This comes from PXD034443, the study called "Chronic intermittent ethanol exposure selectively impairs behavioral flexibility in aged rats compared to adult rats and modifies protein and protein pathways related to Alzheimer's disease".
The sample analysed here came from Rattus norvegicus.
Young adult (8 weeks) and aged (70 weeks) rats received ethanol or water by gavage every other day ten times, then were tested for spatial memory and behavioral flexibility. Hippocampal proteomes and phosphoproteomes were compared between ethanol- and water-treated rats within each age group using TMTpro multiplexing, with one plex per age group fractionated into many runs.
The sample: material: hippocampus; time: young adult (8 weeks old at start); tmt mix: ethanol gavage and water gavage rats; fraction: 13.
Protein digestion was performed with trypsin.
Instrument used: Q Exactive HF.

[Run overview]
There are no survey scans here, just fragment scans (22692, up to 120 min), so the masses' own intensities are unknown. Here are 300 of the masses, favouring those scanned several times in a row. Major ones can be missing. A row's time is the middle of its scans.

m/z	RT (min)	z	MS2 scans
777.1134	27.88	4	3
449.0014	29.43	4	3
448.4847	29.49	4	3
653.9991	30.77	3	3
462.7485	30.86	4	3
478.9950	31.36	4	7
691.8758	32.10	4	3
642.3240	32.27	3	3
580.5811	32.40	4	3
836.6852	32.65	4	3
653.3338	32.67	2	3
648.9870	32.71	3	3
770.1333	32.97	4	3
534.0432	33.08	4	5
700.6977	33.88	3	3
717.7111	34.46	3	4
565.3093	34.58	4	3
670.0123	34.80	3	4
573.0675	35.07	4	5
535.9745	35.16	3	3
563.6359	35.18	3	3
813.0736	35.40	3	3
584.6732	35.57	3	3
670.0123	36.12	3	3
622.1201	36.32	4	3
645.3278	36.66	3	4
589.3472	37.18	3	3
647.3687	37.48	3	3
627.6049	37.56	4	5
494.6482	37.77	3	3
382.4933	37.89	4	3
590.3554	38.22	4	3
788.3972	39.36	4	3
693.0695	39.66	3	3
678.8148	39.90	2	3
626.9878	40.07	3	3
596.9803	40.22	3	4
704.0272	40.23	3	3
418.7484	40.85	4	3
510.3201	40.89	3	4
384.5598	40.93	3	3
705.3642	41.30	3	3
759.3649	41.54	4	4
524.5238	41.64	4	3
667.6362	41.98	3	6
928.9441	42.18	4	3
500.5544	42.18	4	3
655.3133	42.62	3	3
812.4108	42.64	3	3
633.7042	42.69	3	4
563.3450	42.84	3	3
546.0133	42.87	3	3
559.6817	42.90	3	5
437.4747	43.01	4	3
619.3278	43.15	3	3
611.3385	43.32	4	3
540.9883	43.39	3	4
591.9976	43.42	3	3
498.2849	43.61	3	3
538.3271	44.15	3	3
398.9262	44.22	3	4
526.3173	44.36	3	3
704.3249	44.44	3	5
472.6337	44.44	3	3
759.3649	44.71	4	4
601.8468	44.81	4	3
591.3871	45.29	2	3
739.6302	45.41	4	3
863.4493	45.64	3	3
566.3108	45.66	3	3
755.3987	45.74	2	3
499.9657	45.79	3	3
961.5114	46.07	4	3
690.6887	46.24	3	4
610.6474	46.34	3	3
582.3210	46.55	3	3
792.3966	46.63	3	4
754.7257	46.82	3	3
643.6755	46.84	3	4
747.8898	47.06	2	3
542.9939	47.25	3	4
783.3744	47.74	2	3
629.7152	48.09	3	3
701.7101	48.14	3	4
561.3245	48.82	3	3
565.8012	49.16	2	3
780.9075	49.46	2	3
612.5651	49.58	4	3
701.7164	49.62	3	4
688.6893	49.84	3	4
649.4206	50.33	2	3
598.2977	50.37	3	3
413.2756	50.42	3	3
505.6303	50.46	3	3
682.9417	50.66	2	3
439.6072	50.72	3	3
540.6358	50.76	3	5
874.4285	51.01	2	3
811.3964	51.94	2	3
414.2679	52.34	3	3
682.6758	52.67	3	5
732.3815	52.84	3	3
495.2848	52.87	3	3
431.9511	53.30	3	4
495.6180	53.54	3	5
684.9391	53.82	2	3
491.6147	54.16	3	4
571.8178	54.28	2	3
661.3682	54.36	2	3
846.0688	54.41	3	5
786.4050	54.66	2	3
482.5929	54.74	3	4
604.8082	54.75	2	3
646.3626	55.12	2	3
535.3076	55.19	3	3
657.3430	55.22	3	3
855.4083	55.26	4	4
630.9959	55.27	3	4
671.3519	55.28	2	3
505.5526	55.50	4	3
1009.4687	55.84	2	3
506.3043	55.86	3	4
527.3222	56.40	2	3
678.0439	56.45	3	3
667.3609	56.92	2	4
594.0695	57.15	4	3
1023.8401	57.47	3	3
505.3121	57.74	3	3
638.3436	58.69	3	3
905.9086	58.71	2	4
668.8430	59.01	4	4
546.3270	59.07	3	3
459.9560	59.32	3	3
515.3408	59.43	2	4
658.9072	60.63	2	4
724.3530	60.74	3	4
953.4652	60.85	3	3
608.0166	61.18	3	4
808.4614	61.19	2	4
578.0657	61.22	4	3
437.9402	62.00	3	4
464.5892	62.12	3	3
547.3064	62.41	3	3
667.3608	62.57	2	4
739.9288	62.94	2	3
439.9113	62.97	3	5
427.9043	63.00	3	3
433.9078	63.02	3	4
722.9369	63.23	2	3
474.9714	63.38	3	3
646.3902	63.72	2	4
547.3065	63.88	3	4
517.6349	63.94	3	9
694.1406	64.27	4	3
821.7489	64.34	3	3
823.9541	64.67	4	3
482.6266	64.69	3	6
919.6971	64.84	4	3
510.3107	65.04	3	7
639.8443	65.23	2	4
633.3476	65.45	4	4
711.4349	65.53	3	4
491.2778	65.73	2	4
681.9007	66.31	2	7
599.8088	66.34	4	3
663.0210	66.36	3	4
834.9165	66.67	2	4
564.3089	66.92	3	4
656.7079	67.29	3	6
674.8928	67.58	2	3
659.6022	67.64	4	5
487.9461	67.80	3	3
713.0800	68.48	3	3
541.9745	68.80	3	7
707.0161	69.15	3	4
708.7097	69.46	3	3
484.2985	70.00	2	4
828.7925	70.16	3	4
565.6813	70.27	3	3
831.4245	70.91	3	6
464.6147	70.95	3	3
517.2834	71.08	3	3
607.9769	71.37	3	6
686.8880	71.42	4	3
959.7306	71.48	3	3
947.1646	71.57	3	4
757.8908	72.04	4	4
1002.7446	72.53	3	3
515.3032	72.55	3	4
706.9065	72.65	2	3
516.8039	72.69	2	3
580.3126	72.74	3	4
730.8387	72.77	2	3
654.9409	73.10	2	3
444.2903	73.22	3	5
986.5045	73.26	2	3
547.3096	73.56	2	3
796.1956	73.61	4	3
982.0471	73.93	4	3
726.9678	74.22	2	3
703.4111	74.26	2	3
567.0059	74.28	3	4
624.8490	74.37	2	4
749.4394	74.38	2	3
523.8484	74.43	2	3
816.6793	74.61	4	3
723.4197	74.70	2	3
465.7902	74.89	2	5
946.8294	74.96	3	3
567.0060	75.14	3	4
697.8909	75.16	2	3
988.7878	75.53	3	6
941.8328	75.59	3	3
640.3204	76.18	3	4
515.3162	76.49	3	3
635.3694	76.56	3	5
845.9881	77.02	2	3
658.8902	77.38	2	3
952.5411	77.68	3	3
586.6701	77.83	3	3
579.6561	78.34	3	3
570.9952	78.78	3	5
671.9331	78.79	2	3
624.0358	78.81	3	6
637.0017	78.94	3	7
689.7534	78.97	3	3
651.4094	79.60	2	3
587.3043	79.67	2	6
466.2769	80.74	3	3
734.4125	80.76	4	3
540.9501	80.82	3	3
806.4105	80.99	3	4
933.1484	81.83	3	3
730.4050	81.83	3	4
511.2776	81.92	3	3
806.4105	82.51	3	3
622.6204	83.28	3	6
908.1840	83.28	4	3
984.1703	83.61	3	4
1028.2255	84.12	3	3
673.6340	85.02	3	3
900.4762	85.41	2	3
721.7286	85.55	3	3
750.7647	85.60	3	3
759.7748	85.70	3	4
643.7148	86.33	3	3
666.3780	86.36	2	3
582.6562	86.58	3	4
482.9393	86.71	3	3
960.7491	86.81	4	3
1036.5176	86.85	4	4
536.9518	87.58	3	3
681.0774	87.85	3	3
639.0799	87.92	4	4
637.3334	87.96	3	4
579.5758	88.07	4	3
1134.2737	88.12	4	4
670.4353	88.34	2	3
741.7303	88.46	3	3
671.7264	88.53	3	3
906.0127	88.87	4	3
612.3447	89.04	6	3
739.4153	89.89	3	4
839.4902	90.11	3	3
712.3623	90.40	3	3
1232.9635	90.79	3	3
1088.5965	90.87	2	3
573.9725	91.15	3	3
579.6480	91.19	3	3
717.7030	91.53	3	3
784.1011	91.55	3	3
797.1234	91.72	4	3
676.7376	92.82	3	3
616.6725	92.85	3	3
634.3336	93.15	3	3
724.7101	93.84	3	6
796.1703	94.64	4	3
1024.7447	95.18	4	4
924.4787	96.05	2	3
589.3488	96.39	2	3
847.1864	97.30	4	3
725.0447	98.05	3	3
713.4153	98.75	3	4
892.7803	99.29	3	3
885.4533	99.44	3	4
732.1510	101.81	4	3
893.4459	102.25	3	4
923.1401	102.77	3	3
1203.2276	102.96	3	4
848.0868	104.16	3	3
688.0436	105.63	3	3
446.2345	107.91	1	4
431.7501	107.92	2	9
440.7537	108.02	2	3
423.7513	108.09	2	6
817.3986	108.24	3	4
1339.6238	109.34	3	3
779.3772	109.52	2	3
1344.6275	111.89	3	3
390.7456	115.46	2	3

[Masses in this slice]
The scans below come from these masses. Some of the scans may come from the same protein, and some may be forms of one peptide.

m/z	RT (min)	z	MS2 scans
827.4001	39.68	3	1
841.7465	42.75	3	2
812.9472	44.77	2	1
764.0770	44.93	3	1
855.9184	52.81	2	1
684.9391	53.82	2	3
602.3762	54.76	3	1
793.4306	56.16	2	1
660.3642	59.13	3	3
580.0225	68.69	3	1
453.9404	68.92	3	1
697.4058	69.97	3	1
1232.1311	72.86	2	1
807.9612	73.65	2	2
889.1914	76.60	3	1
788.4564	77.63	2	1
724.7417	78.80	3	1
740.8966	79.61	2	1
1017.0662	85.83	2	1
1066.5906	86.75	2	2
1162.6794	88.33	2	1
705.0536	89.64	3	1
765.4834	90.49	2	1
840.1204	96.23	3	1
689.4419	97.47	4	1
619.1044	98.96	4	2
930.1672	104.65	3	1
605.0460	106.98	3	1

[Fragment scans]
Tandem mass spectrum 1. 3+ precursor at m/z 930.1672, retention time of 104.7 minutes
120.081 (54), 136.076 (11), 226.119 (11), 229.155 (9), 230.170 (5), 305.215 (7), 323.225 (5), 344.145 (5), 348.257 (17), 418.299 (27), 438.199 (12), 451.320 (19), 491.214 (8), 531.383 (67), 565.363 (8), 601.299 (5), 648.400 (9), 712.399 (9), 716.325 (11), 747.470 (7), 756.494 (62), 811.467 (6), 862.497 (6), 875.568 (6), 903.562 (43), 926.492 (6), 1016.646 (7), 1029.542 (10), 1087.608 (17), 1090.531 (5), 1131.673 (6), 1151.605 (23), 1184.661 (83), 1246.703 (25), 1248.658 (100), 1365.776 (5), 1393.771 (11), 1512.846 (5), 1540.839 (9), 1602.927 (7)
Annotation: y1 451.320, y2 565.363, y3 712.399, y4 811.467, y5 926.492, y7 1151.605, y8 1248.658, b1 418.299, b2 531.383, b4 756.494, b5 903.562, b6 1016.646, b7 1131.673, b8 1246.703, b9 1393.771, b10 1540.839, y3-CH4SO 648.400, y4-CH4SO 747.470, y5-CH4SO 862.497, y7-CH4SO 1087.608, y8-CH4SO 1184.661, a5 875.568, a9 1365.776, a10 1512.846, internal-PQ 226.119, internal-LDD 344.145, internal-PPQD 438.199, internal-FLDD 491.214, internal-PQFLD 601.299, internal-PQFLDD 716.325, imm. F 120.081, cleaved tag 305.215
Possible peptides:
  (tmtpro)-ILPQFLDDFFPPQDVM(ox)NK(tmtpro)	99%

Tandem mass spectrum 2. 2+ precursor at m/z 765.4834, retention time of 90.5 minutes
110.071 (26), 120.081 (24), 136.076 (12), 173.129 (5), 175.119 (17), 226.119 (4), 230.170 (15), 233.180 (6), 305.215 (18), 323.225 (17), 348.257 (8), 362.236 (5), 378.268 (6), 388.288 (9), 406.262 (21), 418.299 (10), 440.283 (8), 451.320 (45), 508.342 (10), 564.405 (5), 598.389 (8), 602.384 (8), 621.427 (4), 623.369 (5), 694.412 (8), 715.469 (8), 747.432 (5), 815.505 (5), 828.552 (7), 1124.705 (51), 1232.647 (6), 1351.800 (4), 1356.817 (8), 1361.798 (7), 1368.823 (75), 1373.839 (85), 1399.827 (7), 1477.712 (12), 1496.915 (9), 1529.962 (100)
Annotation: y1 175.119, y7 815.505, y10 1124.705, b1 406.262, b3 602.384, b4 715.469, b5 828.552, a1 378.268, parent 1529.962, cleaved tag 305.215
Possible peptides:
  (tmtpro)-TPVILISEVVR	99%

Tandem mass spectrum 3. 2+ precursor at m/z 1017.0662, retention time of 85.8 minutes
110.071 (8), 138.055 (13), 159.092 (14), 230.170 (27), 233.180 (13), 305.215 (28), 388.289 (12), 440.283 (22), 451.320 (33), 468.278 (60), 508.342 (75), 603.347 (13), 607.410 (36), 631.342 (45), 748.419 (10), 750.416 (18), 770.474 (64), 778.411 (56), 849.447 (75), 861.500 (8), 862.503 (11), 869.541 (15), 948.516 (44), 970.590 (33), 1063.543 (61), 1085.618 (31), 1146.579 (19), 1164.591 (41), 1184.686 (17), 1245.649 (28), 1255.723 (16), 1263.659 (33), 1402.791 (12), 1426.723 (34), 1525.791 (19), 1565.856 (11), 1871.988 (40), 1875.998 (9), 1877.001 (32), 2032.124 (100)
Annotation: y1 451.320, y2 508.342, y3 607.410, y4 770.474, y5 869.541, y6 970.590, y7 1085.618, y8 1184.686, y9 1255.723, y10 1402.791, y11 1565.856, b1 468.278, b2 631.342, b3 778.411, b4 849.447, b5 948.516, b6 1063.543, b7 1164.591, b8 1263.659, b9 1426.723, b10 1525.791, b7-H2O 1146.579, b8-H2O 1245.649, a1 440.283, a2 603.347, a3 750.416, cleaved tag 305.215
Possible peptides:
  (tmtpro)-YYFAVDTVYVGK(tmtpro)	99%

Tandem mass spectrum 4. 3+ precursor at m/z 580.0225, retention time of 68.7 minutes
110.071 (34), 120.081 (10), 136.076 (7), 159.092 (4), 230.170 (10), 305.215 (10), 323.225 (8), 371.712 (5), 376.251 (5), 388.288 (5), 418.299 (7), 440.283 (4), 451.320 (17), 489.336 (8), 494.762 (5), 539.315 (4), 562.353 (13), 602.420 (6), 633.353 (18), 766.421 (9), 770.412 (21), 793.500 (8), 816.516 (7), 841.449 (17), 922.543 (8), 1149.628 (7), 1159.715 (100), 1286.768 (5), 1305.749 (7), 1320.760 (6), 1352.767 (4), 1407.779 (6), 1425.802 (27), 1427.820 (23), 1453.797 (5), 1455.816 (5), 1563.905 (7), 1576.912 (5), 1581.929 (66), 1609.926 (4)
Annotation: y1 451.320, y3 793.500, y4 922.543, y8 1320.760, b1 418.299, b2 489.336, b3 602.420, b5 816.516, imm. W 159.092, cleaved tag 305.215
Possible peptides:
  (tmtpro)-LAIVDEWRK(tmtpro)	90%

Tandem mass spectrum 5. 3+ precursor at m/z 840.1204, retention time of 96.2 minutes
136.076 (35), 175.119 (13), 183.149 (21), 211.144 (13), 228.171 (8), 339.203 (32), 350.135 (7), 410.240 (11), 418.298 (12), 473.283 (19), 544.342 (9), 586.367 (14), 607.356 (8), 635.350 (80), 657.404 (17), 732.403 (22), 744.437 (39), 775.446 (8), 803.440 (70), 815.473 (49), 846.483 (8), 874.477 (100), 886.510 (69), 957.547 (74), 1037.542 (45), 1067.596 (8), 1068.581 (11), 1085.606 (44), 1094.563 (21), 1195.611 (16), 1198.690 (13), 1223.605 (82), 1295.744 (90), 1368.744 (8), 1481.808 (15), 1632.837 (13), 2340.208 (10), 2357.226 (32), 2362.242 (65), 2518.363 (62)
Annotation: y1 175.119, y5 473.283, y6 586.367, y7 657.404, y8 744.437, y9 815.473, y10 886.510, y11 957.547, y12 1085.606, y13 1198.690, y14 1295.744, y16 1481.808, b1 418.298, b3 635.350, b4 732.403, b5 803.440, b6 874.477, b7 1037.542, b8 1094.563, b9 1223.605, b13 1632.837, y12-H2O 1067.596, y12-NH3 1068.581, a3 607.356, a5 775.446, a6 846.483, a9 1195.611, internal-PL-CO 183.149, internal-PL 211.144, internal-PLQ 339.203, internal-YGE 350.135, internal-PLQA 410.240, imm. Y 136.076
Possible peptides:
  (tmtpro)-LGC(cam)PAAYGEPLQAAASALGAAVR	99%

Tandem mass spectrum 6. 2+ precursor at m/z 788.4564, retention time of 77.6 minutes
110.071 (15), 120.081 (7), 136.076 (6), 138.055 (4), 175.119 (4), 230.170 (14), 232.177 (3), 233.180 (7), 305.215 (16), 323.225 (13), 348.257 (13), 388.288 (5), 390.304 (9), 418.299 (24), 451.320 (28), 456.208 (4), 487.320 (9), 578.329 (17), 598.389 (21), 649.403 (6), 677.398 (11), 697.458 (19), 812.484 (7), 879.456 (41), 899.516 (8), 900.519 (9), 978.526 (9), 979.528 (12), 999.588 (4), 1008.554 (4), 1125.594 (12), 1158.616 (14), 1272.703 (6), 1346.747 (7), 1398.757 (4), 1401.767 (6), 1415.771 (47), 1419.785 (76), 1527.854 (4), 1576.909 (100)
Annotation: y1 451.320, y2 598.389, y3 697.458, y4 812.484, y5 899.516, y7 1158.616, b1 418.299, b2 578.329, b3 677.398, b5 879.456, b6 978.526, b7 1125.594, a1 390.304, a3 649.403, imm. F 120.081, cleaved tag 305.215, y5 13C 900.519
Possible peptides:
  (tmtpro)-LC(cam)VSDVFK(tmtpro)	99%

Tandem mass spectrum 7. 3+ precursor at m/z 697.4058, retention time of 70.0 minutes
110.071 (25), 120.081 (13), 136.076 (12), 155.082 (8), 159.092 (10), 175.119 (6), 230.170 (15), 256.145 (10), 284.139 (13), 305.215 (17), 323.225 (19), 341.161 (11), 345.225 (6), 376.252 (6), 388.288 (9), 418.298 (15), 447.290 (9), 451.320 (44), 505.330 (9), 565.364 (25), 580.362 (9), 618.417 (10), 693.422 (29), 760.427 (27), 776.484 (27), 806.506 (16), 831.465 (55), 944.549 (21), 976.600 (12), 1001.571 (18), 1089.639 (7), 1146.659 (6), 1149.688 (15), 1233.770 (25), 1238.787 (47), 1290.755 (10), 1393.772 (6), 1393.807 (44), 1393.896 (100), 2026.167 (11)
Annotation: y1 451.320, y2 565.364, y3 693.422, y4 806.506, y6 1089.639, y7 1146.659, b1 376.252, b2 447.290, b5 760.427, b6 831.465, b7 944.549, b8 1001.571, internal-GPW 341.161, imm. W 159.092, cleaved tag 305.215
Possible peptides:
  (tmtpro)-AAQANAIGPWIQNK(tmtpro)	99%

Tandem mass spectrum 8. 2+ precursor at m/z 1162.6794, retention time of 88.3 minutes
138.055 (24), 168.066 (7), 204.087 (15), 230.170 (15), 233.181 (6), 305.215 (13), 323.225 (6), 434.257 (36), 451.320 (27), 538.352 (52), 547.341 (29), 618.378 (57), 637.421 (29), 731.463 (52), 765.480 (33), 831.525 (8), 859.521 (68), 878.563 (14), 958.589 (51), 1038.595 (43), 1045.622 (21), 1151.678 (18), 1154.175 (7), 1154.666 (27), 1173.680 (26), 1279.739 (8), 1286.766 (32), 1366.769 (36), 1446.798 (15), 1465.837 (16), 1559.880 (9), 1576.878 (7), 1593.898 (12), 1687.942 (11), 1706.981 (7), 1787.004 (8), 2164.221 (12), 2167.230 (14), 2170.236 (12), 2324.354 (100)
Annotation: y1 451.320, y2 538.352, y3 637.421, y4 765.480, y5 878.563, y6 1038.595, y7 1151.678, y8 1279.739, y9 1366.769, y10 1465.837, y11 1593.898, y12 1706.981, b1 434.257, b2 547.341, b3 618.378, b4 731.463, b5 859.521, b6 958.589, b7 1045.622, b8 1173.680, b9 1286.766, b10 1446.798, b11 1559.880, b12 1687.942, b13 1787.004, y11-NH3 1576.878, a5 831.525, parent-NH3++ 1154.175, parent 2324.354, cleaved tag 305.215
Possible peptides:
  (tmtpro)-ELALQVSQIC(cam)IQVSK(tmtpro)	99%

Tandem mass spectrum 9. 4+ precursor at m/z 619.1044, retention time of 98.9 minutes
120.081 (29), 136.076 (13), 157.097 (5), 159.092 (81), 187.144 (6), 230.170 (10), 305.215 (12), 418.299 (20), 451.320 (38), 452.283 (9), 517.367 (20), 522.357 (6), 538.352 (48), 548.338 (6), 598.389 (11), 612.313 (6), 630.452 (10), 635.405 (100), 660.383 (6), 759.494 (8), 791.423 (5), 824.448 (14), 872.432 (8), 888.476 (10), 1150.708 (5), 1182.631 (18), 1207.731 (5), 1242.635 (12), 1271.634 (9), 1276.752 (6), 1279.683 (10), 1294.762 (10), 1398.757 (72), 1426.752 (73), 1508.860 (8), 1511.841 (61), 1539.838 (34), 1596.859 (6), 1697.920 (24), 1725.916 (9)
Annotation: y1 451.320, y2 538.352, y3 635.405, b1 418.299, b2 517.367, b3 630.452, b4 759.494, b8 1182.631, b9 1279.683, b10 1426.752, b11 1539.838, b12 1725.916, a10 1398.757, a11 1511.841, a12 1697.920, imm. F 120.081, imm. W 159.092, cleaved tag 305.215
Possible peptides:
  (tmtpro)-LVIEEQSGPFIWIPSK(tmtpro), carrying a sodium ion in place of a proton (+21.982 Da) at an undetermined site	90%

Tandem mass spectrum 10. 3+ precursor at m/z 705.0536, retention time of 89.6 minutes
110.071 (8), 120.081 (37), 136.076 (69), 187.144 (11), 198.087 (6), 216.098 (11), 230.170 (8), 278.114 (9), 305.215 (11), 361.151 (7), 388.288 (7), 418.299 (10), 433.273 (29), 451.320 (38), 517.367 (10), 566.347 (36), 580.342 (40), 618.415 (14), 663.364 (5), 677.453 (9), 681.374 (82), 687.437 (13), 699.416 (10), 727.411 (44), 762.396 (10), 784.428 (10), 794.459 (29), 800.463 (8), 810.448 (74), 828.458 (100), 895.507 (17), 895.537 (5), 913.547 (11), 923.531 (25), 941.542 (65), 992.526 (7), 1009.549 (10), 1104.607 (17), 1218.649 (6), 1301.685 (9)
Annotation: y1 451.320, y2 566.347, y3 681.374, y4 794.459, y5 895.507, y6 1009.549, b1 433.273, b2 580.342, b3 727.411, b4 828.458, b5 941.542, b6 1104.607, b7 1218.649, y3-H2O 663.364, y6-NH3 992.526, b4-H2O 810.448, b5-H2O 923.531, b8-H2O 1301.685, a3 699.416, a4 800.463, a5 913.547, internal-NT-H2O 198.087, internal-NT 216.098, internal-YN 278.114, imm. F 120.081, imm. Y 136.076, cleaved tag 305.215
Possible peptides:
  (tmtpro)-QFFTLYNTLDDK(tmtpro)	99%

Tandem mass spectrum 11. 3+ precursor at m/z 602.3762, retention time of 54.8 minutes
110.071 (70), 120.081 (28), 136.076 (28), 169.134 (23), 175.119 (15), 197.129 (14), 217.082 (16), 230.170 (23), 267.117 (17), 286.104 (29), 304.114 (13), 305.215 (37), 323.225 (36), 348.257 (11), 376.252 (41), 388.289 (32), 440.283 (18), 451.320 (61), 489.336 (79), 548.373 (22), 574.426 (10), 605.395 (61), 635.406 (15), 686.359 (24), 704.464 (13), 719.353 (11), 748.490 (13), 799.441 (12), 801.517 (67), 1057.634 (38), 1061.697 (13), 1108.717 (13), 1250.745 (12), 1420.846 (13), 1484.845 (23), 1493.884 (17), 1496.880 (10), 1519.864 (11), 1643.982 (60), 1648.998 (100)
Annotation: y1 451.320, y3 635.406, y4 748.490, b7 1057.634, b9-NH3 1250.745, cleaved tag 305.215
Possible peptides:
  (tmtpro)-GIITRPDLPSK(tmtpro)	90%

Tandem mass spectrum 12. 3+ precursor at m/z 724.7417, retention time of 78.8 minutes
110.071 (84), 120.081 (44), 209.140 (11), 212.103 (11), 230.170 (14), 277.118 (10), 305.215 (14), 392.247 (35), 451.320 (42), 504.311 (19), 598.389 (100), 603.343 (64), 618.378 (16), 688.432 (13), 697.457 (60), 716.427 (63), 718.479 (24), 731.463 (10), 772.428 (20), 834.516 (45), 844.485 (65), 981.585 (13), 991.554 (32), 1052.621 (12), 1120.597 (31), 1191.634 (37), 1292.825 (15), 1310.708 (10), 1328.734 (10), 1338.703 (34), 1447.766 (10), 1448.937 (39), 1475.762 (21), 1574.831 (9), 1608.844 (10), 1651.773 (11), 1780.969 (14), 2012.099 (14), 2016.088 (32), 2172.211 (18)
Annotation: y1 451.320, y2 598.389, y3 697.457, y4 834.516, y5 981.585, y6 1052.621, y8 1328.734, y12 1780.969, b1 392.247, b3 603.343, b4 716.427, b5 844.485, b6 991.554, b7 1120.597, b8 1191.634, b9 1338.703, b10 1475.762, b11 1574.831, a4 688.432, a9 1310.708, a10 1447.766, parent 2172.211, internal-PN 212.103, internal-FE 277.118, imm. H 110.071, imm. F 120.081, cleaved tag 305.215
Possible peptides:
  (tmtpro)-SPNIQFEAFHVFK(tmtpro)	99%

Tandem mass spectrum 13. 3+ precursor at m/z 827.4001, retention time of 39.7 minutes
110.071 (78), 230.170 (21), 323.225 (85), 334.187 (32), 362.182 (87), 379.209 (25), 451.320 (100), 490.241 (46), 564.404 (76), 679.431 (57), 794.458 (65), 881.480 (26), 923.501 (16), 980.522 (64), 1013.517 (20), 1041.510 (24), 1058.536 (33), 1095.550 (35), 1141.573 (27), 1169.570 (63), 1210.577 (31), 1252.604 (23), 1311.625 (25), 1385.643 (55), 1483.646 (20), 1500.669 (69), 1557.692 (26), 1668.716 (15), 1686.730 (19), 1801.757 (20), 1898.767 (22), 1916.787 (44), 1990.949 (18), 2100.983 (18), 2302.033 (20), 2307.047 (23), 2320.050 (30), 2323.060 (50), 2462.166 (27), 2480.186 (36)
Annotation: y1 451.320, y2 564.404, y3 679.431, y4 794.458, y5 923.501, y6 980.522, y7 1095.550, y8 1210.577, y9 1311.625, b6 1058.536, b7 1169.570, b9 1385.643, b10 1500.669, b11 1557.692, b12 1686.730, b13 1801.757, b14 1916.787, b5-NH3 881.480, b6-NH3 1041.510, b8-H2O 1252.604, b10-NH3 1483.646, b12-H2O 1668.716, b14-H2O 1898.767, a7 1141.573, parent 2480.186, internal-LHQ 379.209, imm. H 110.071
Possible peptides:
  (tmtpro)-QLHQSC(cam)Q(-nh3)TDDGEDDLK(tmtpro)	35%
  (tmtpro)-QLHQ(-nh3)SC(cam)QTDDGEDDLK(tmtpro)	20%
  (tmtpro)-Q(-nh3)LHQSC(cam)QTDDGEDDLK(tmtpro)	20%

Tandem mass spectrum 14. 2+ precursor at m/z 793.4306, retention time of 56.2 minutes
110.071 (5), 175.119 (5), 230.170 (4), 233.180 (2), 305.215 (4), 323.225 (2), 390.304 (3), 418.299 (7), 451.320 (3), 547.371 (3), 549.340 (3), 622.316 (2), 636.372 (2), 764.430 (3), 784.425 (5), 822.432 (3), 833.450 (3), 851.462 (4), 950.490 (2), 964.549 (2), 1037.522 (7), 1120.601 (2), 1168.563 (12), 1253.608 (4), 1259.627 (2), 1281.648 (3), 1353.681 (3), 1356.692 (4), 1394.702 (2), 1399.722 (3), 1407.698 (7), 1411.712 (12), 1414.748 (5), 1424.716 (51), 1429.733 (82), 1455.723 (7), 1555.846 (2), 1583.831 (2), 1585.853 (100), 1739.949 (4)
Annotation: y1 175.119, y6 622.316, y8 822.432, y9 950.490, y10 1037.522, y11 1168.563, b1 418.299, b2 549.340, b3 636.372, b4 764.430, b5 851.462, b6 964.549, b5-H2O 833.450, b8-H2O 1120.601, a1 390.304, parent-H2O++ 784.425, parent 1585.853, cleaved tag 305.215
Possible peptides:
  (tmtpro)-LMSQSLSSVSSR	99%

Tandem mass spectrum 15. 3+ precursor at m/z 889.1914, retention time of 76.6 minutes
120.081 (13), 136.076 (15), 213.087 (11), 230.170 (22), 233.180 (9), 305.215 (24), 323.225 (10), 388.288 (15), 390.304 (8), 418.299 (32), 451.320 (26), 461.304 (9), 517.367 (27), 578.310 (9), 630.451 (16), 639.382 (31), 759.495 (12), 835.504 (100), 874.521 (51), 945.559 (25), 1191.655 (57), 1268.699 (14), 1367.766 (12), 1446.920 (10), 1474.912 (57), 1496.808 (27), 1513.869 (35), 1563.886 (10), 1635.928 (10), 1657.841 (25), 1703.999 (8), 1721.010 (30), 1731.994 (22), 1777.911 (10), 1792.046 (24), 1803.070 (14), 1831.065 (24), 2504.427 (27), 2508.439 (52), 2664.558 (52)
Annotation: y1 451.320, y3 639.382, y5 835.504, y8 1191.655, y10 1721.010, y11 1792.046, b1 418.299, b2 517.367, b3 630.451, b4 759.495, b5 874.521, b6 945.559, b8 1474.912, b10 1731.994, b11 1831.065, a1 390.304, a8 1446.920, a10 1703.999, a11 1803.070, cleaved tag 305.215
Possible peptides:
  (tmtpro)-LVIEDAPK(tmtpro)PC(cam)VPVGMK(tmtpro)	99%

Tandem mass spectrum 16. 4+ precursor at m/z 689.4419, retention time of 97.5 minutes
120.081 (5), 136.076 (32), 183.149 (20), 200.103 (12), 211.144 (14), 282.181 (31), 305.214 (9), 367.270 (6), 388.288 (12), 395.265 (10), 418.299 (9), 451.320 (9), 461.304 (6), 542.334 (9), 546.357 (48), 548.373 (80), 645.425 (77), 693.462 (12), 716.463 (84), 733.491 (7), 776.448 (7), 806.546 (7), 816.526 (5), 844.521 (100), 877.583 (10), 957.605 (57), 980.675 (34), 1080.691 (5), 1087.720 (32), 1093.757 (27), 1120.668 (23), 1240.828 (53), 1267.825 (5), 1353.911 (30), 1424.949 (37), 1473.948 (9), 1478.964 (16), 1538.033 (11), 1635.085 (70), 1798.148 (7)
Annotation: y1 451.320, y2 548.373, y3 980.675, y4 1093.757, y5 1240.828, y6 1353.911, y7 1424.949, y8 1538.033, y9 1635.085, y10 1798.148, b1 418.299, b2 546.357, b3 645.425, b4 716.463, b5 844.521, b6 957.605, b7 1120.668, a5 816.526, internal-PI-CO 183.149, internal-AQ 200.103, internal-PI 211.144, internal-PIA 282.181, internal-PIAI 395.265, internal-PIAIF 542.334, internal-FIK(tmtpro) 693.462, internal-IFIK(tmtpro) 806.546, imm. F 120.081, imm. Y 136.076, cleaved tag 305.214
Possible peptides:
  (tmtpro)-LQVAQLYPIAIFIK(tmtpro)PK(tmtpro)	99%

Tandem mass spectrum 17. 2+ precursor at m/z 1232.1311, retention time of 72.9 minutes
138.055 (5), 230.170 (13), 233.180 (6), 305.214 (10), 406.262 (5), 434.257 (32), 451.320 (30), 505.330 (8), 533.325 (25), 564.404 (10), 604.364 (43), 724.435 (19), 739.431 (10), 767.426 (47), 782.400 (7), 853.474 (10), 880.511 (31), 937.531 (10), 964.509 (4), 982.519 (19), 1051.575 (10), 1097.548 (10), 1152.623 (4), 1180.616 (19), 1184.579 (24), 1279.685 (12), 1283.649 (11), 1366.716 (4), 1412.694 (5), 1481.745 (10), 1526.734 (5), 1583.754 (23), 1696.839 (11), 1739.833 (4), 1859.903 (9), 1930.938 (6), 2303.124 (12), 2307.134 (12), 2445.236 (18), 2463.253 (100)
Annotation: y1 451.320, y2 564.404, y3 724.435, y4 853.474, y5 982.519, y6 1097.548, y7 1184.579, y8 1283.649, y9 1412.694, y10 1526.734, y11 1583.754, y12 1696.839, y13 1859.903, y14 1930.938, b1 434.257, b2 533.325, b3 604.364, b4 767.426, b5 880.511, b6 937.531, b7 1051.575, b8 1180.616, b9 1279.685, b10 1366.716, b11 1481.745, b13 1739.833, y5-H2O 964.509, a1 406.262, a2 505.330, a4 739.431, a8 1152.623, parent 2463.253, cleaved tag 305.214
Possible peptides:
  (tmtpro)-EVAYLGNEVSDEEC(cam)LK(tmtpro)	99%

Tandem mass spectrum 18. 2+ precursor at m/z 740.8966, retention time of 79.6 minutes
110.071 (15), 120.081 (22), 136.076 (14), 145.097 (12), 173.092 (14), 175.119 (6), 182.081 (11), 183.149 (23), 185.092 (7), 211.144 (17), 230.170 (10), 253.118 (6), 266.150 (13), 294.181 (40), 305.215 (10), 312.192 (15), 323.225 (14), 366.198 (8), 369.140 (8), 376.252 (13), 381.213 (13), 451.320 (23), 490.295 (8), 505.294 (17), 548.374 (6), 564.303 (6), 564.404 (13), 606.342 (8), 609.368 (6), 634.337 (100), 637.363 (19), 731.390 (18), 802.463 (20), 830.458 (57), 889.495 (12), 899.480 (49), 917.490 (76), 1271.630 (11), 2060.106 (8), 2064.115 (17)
Annotation: y1 182.081, y2 253.118, y5 564.303, b1 376.252, b2 505.294, b3 634.337, b4 731.390, b5 830.458, b6 917.490, b6-H2O 899.480, a3 606.342, a5 802.463, a6 889.495, internal-TA-CO 145.097, internal-TA 173.092, internal-PL-CO 183.149, internal-SP 185.092, internal-PL 211.144, internal-PLT-H2O 294.181, internal-PLT 312.192, internal-PVSP 381.213, imm. Y 136.076, cleaved tag 305.215
Possible peptides:
  (tmtpro)-AEEPVSPLTAY	99%

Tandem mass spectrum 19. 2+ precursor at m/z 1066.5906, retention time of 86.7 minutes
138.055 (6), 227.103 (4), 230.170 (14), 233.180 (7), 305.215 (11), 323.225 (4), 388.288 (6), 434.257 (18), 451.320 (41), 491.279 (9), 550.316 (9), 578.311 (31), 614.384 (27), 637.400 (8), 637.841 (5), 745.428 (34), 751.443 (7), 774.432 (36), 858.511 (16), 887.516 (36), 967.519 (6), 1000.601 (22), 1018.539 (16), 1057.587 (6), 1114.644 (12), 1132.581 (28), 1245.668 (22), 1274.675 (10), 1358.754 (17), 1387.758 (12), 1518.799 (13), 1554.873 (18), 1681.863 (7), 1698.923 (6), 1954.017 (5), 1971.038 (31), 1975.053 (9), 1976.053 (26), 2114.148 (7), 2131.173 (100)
Annotation: y1 451.320, y2 614.384, y3 745.428, y4 858.511, y5 1018.539, y6 1132.581, y7 1245.668, y8 1358.754, y10 1554.873, y12 1698.923, b1 434.257, b2 491.279, b3 578.311, b5 774.432, b6 887.516, b7 1000.601, b8 1114.644, b9 1274.675, b10 1387.758, b11 1518.799, b12 1681.863, a3 550.316, parent-H2O++ 1057.587, cleaved tag 305.215
Possible peptides:
  (tmtpro)-EGSPVLLNC(cam)LMYK(tmtpro)	99%

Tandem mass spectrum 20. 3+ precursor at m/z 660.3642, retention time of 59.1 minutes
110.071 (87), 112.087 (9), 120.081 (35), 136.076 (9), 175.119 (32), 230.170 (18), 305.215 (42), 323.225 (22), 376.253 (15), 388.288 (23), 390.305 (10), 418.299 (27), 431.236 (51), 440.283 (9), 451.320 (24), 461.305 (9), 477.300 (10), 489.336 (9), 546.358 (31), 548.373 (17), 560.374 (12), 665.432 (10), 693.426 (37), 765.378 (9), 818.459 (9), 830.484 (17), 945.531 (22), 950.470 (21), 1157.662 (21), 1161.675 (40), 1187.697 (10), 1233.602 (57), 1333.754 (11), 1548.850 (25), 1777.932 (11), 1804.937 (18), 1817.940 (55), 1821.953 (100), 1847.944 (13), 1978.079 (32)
Annotation: y1 175.119, y3 431.236, y8 950.470, y10 1233.602, b1 376.253, b2 477.300, b8 1187.697, b11 1548.850, imm. R-NH3 112.087, imm. F 120.081, cleaved tag 305.215
Possible peptides:
  (tmtpro)-ATIRPWGTFVDQQR	99%

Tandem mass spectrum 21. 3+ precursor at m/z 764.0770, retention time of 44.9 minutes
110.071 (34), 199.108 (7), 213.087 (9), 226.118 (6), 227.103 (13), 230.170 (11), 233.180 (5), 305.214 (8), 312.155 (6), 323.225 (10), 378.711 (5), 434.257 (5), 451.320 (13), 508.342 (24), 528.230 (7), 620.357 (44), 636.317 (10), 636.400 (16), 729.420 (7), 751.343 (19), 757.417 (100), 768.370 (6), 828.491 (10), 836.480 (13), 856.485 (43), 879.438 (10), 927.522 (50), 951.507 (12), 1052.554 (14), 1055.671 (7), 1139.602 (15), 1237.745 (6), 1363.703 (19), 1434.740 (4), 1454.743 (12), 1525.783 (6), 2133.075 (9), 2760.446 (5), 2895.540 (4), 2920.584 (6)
Annotation: y1 451.320, y2 508.342, y3 636.400, y5 836.480, y6 951.507, y7 1052.554, y10 1363.703, y11 1434.740, b3 620.357, b4 757.417, b5 856.485, b6 927.522, b8 1139.602, b11 1454.743, b12 1525.783, a4 729.420, a5 828.491, internal-PD 213.087, internal-PDV 312.155, internal-PDVTD 528.230, imm. H 110.071, cleaved tag 305.214
Possible peptides:
  (tmtpro)-SVEHVAPDVTDAEQGK(tmtpro)	99%

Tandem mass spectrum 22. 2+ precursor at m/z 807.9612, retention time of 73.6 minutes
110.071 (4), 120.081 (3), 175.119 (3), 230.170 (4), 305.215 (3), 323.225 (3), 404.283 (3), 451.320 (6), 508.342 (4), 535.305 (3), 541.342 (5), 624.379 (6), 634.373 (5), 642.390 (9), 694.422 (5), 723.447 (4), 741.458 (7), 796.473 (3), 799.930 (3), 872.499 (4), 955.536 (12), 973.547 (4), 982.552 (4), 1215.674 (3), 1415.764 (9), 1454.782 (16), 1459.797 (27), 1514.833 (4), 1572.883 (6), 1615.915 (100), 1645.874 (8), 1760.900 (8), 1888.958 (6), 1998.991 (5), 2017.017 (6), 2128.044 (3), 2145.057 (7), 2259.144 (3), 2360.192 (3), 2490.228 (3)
Annotation: y1 451.320, y2 508.342, y3 694.422, b2 535.305, b3 634.373, cleaved tag 305.215
Possible peptides:
  (tmtpro)-TEVWTWGK(tmtpro)	90%

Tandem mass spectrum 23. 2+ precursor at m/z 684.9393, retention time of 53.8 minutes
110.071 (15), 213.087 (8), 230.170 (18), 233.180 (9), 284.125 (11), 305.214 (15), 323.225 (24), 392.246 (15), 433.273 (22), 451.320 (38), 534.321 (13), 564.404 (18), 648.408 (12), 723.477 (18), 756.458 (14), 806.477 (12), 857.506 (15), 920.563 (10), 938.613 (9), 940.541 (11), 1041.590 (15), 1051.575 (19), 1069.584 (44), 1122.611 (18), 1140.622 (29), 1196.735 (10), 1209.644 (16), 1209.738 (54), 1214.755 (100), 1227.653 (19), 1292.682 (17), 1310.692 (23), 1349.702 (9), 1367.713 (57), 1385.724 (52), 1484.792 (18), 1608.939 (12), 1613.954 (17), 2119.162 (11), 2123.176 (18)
Annotation: y1 451.320, y2 564.404, b1 433.273, b2 534.321, cleaved tag 305.214
Possible peptides:
  (tmtpro)-QTLSALK(tmtpro)	90%

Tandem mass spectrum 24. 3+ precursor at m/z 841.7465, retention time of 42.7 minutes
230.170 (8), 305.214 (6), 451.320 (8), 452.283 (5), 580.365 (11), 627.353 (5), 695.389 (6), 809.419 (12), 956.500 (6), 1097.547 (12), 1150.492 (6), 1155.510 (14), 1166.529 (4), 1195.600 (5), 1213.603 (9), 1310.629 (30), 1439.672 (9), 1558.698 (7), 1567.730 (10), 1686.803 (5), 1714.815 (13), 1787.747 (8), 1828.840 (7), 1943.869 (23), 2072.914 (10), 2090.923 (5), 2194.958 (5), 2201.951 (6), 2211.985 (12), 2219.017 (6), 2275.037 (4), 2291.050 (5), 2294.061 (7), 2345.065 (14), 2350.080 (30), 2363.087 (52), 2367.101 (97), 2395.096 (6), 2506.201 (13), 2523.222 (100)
Annotation: y1 451.320, y2 580.365, y3 695.389, y5 956.500, y7 1213.603, b1 452.283, b4 809.419, b7 1195.600, b8 1310.629, b9 1439.672, b10 1567.730, b12 1828.840, b13 1943.869, b14 2072.914, parent 2523.222, cleaved tag 305.214
Possible peptides:
  (tmtpro)-FQNDRTEDEQFNDEK(tmtpro)	99%

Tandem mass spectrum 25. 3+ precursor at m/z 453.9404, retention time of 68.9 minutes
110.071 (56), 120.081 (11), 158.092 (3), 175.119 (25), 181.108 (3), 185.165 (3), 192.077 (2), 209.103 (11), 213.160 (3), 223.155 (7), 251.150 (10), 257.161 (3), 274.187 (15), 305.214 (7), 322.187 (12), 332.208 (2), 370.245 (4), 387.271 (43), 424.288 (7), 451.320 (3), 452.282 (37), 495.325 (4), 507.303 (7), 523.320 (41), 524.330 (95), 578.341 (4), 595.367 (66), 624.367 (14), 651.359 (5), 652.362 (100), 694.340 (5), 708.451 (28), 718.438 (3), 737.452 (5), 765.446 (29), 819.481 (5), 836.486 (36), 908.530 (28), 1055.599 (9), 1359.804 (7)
Annotation: y1 175.119, y2 274.187, y3 387.271, y4 524.330, y5 595.367, y6 708.451, y8 908.530, b1 452.282, b2 523.320, b3 652.362, b4 765.446, b5 836.486, y1-NH3 158.092, y2-NH3 257.161, y3-NH3 370.245, y4-NH3 507.303, y5-NH3 578.341, y7-H2O 819.481, a1 424.288, a2 495.325, a3 624.367, a4 737.452, parent 1359.804, internal-AH-CO 181.108, internal-LV-CO 185.165, internal-AH 209.103, internal-LV 213.160, internal-HL-CO 223.155, internal-HL 251.150, internal-LAH 322.187, imm. H 110.071, imm. F 120.081, cleaved tag 305.214
Possible peptides:
  (tmtpro)-FAELAHLVR	99%

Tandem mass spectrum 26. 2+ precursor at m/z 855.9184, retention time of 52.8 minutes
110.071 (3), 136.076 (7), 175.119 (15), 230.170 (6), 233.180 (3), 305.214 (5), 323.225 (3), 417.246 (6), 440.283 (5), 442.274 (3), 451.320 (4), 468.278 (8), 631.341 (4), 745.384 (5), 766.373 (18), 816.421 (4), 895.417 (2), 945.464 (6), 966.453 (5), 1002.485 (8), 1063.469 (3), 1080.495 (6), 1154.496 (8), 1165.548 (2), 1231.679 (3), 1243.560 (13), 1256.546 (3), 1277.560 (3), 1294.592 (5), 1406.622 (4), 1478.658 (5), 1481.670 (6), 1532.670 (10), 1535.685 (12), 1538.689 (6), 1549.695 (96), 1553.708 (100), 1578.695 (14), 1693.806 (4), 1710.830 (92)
Annotation: y1 175.119, y3 417.246, y6 766.373, y7 895.417, y8 966.453, y9 1080.495, y10 1243.560, b1 468.278, b2 631.341, b3 745.384, b4 816.421, b5 945.464, b6 1002.485, b7 1165.548, b8 1294.592, y9-NH3 1063.469, b8-NH3 1277.560, a1 440.283, parent 1710.830, imm. Y 136.076, cleaved tag 305.214
Possible peptides:
  (tmtpro)-YYNAEGYELER	99%

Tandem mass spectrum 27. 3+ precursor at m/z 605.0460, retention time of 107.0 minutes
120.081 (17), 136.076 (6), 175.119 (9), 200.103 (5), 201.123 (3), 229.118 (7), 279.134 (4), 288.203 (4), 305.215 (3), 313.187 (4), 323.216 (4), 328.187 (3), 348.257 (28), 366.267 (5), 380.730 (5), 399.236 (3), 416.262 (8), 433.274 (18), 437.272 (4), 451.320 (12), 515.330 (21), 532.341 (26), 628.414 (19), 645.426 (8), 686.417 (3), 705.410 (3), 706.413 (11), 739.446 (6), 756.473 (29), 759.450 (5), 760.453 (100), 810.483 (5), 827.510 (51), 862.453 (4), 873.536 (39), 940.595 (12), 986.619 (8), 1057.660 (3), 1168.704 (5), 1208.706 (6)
Annotation: y1 175.119, y2 288.203, y3 416.262, y4 515.330, y5 628.414, y6 756.473, y7 827.510, y8 940.595, y10 1168.704, b1 433.274, b2 532.341, b3 645.426, b4 760.453, b5 873.536, b6 986.619, b7 1057.660, y3-NH3 399.236, y6-NH3 739.446, y7-NH3 810.483, internal-AQ 200.103, internal-LD-CO 201.123, internal-LD 229.118, internal-LAQ 313.187, internal-VLD 328.187, cleaved tag 305.215
Possible peptides:
  (tmtpro)-QVLDLLAQLVQLR	99%

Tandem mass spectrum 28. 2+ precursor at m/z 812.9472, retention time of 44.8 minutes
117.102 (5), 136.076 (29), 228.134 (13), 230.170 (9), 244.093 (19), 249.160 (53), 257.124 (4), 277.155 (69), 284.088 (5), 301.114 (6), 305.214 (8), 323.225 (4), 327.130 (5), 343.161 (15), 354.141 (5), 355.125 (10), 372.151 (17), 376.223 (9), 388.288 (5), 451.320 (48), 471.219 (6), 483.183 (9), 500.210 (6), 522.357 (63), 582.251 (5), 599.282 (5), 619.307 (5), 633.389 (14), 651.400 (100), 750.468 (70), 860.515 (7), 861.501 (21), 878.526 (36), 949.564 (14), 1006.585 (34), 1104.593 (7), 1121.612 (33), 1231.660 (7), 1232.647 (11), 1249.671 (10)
Annotation: y1 451.320, y2 522.357, y3 651.400, y4 750.468, y5 878.526, y6 949.564, y7 1006.585, y8 1121.612, y9 1249.671, b2 277.155, b3 376.223, b5 619.307, y3-H2O 633.389, y5-H2O 860.515, y5-NH3 861.501, y8-NH3 1104.593, y9-H2O 1231.660, y9-NH3 1232.647, a2 249.160, internal-VQ 228.134, internal-QD 244.093, internal-GAQ 257.124, internal-QDG 301.114, internal-VQD 343.161, internal-QDGA 372.151, imm. Y 136.076, cleaved tag 305.214
Possible peptides:
  YLVQDGAQVEAK(tmtpro)	99%

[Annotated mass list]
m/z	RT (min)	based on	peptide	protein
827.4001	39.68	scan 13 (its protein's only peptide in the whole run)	(tmtpro)-QLHQSC(cam)Q(-nh3)TDDGEDDLK(tmtpro) (only a guess)	Cops2, if the peptide is right (rests on one peptide)
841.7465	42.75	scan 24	(tmtpro)-FQNDRTEDEQFNDEK(tmtpro)	Cab39
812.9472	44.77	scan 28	YLVQDGAQVEAK(tmtpro)	Ank3
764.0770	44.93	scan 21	(tmtpro)-SVEHVAPDVTDAEQGK(tmtpro)	Rb1cc1
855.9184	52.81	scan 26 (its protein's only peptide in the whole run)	(tmtpro)-YYNAEGYELER	Abcb6 (rests on one peptide)
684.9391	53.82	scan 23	(tmtpro)-QTLSALK(tmtpro)	Cmas
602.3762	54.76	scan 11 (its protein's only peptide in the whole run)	(tmtpro)-GIITRPDLPSK(tmtpro)	Smchd1 (rests on one peptide)
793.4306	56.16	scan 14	(tmtpro)-LMSQSLSSVSSR	Rb1cc1
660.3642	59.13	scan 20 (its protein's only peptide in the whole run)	(tmtpro)-ATIRPWGTFVDQQR	Rabac1 (rests on one peptide)
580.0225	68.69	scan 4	(tmtpro)-LAIVDEWRK(tmtpro)	a variant or close relative of Cmas
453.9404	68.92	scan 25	(tmtpro)-FAELAHLVR	Htt
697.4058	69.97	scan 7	(tmtpro)-AAQANAIGPWIQNK(tmtpro)	Actn2
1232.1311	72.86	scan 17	(tmtpro)-EVAYLGNEVSDEEC(cam)LK(tmtpro)	Cmas
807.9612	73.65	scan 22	(tmtpro)-TEVWTWGK(tmtpro)	Als2
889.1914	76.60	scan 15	(tmtpro)-LVIEDAPK(tmtpro)PC(cam)VPVGMK(tmtpro)	Ank3
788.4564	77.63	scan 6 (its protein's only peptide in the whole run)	(tmtpro)-LC(cam)VSDVFK(tmtpro)	Hbs1l (rests on one peptide)
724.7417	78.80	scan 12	(tmtpro)-SPNIQFEAFHVFK(tmtpro)	a variant or close relative of Cab39
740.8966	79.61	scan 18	(tmtpro)-AEEPVSPLTAY	Ank3
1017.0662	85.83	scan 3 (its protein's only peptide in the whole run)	(tmtpro)-YYFAVDTVYVGK(tmtpro)	Yif1b (rests on one peptide)
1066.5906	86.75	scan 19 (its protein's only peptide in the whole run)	(tmtpro)-EGSPVLLNC(cam)LMYK(tmtpro)	Stt3a (rests on one peptide)
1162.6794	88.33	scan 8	(tmtpro)-ELALQVSQIC(cam)IQVSK(tmtpro)	Ddx6
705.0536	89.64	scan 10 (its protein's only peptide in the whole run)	(tmtpro)-QFFTLYNTLDDK(tmtpro)	Ccdc93 (rests on one peptide)
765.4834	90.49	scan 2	(tmtpro)-TPVILISEVVR	Htt
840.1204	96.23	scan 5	(tmtpro)-LGC(cam)PAAYGEPLQAAASALGAAVR	F8a1
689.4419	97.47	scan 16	(tmtpro)-LQVAQLYPIAIFIK(tmtpro)PK(tmtpro)	Dlg2
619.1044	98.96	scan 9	(tmtpro)-LVIEEQSGPFIWIPSK(tmtpro) plus a sodium ion in place of a proton (+21.982 Da), site not determined	Dlg2
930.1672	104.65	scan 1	(tmtpro)-ILPQFLDDFFPPQDVM(ox)NK(tmtpro)	Htt
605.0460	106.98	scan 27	(tmtpro)-QVLDLLAQLVQLR	Htt

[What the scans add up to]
- Scans 1, 2, 25 and 27: 4 peptides of Huntingtin (Htt, P51111). These scans cover residues 160-168, 1418-1430, 2660-2670 and 2947-2964 of its 3110 residues.
- Scans 4, 17 and 23: 3 peptides of N-acylneuraminate cytidylyltransferase (Cmas, P69060) or of its close relatives.
- Scans 9 and 16: 2 peptides of Disks large homolog 2 (Dlg2, Q63622). These scans cover residues 766-781 and 834-849 of its 852 residues.
- Scans 12 and 24: 2 peptides of Calcium binding protein 39 (Cab39, A0A0G2JZH0) or of its close relatives.
- Scans 14 and 21: 2 peptides of RB1-inducible coiled-coil protein 1 (Rb1cc1, D3ZHK4). These scans cover residues 261-276 and 1474-1485 of its 1588 residues.
- Scans 15, 18 and 28: 3 peptides of Ankyrin-3 (Ank3, O70511). These scans cover residues 492-503, 2539-2549 and 2559-2574 of its 2622 residues.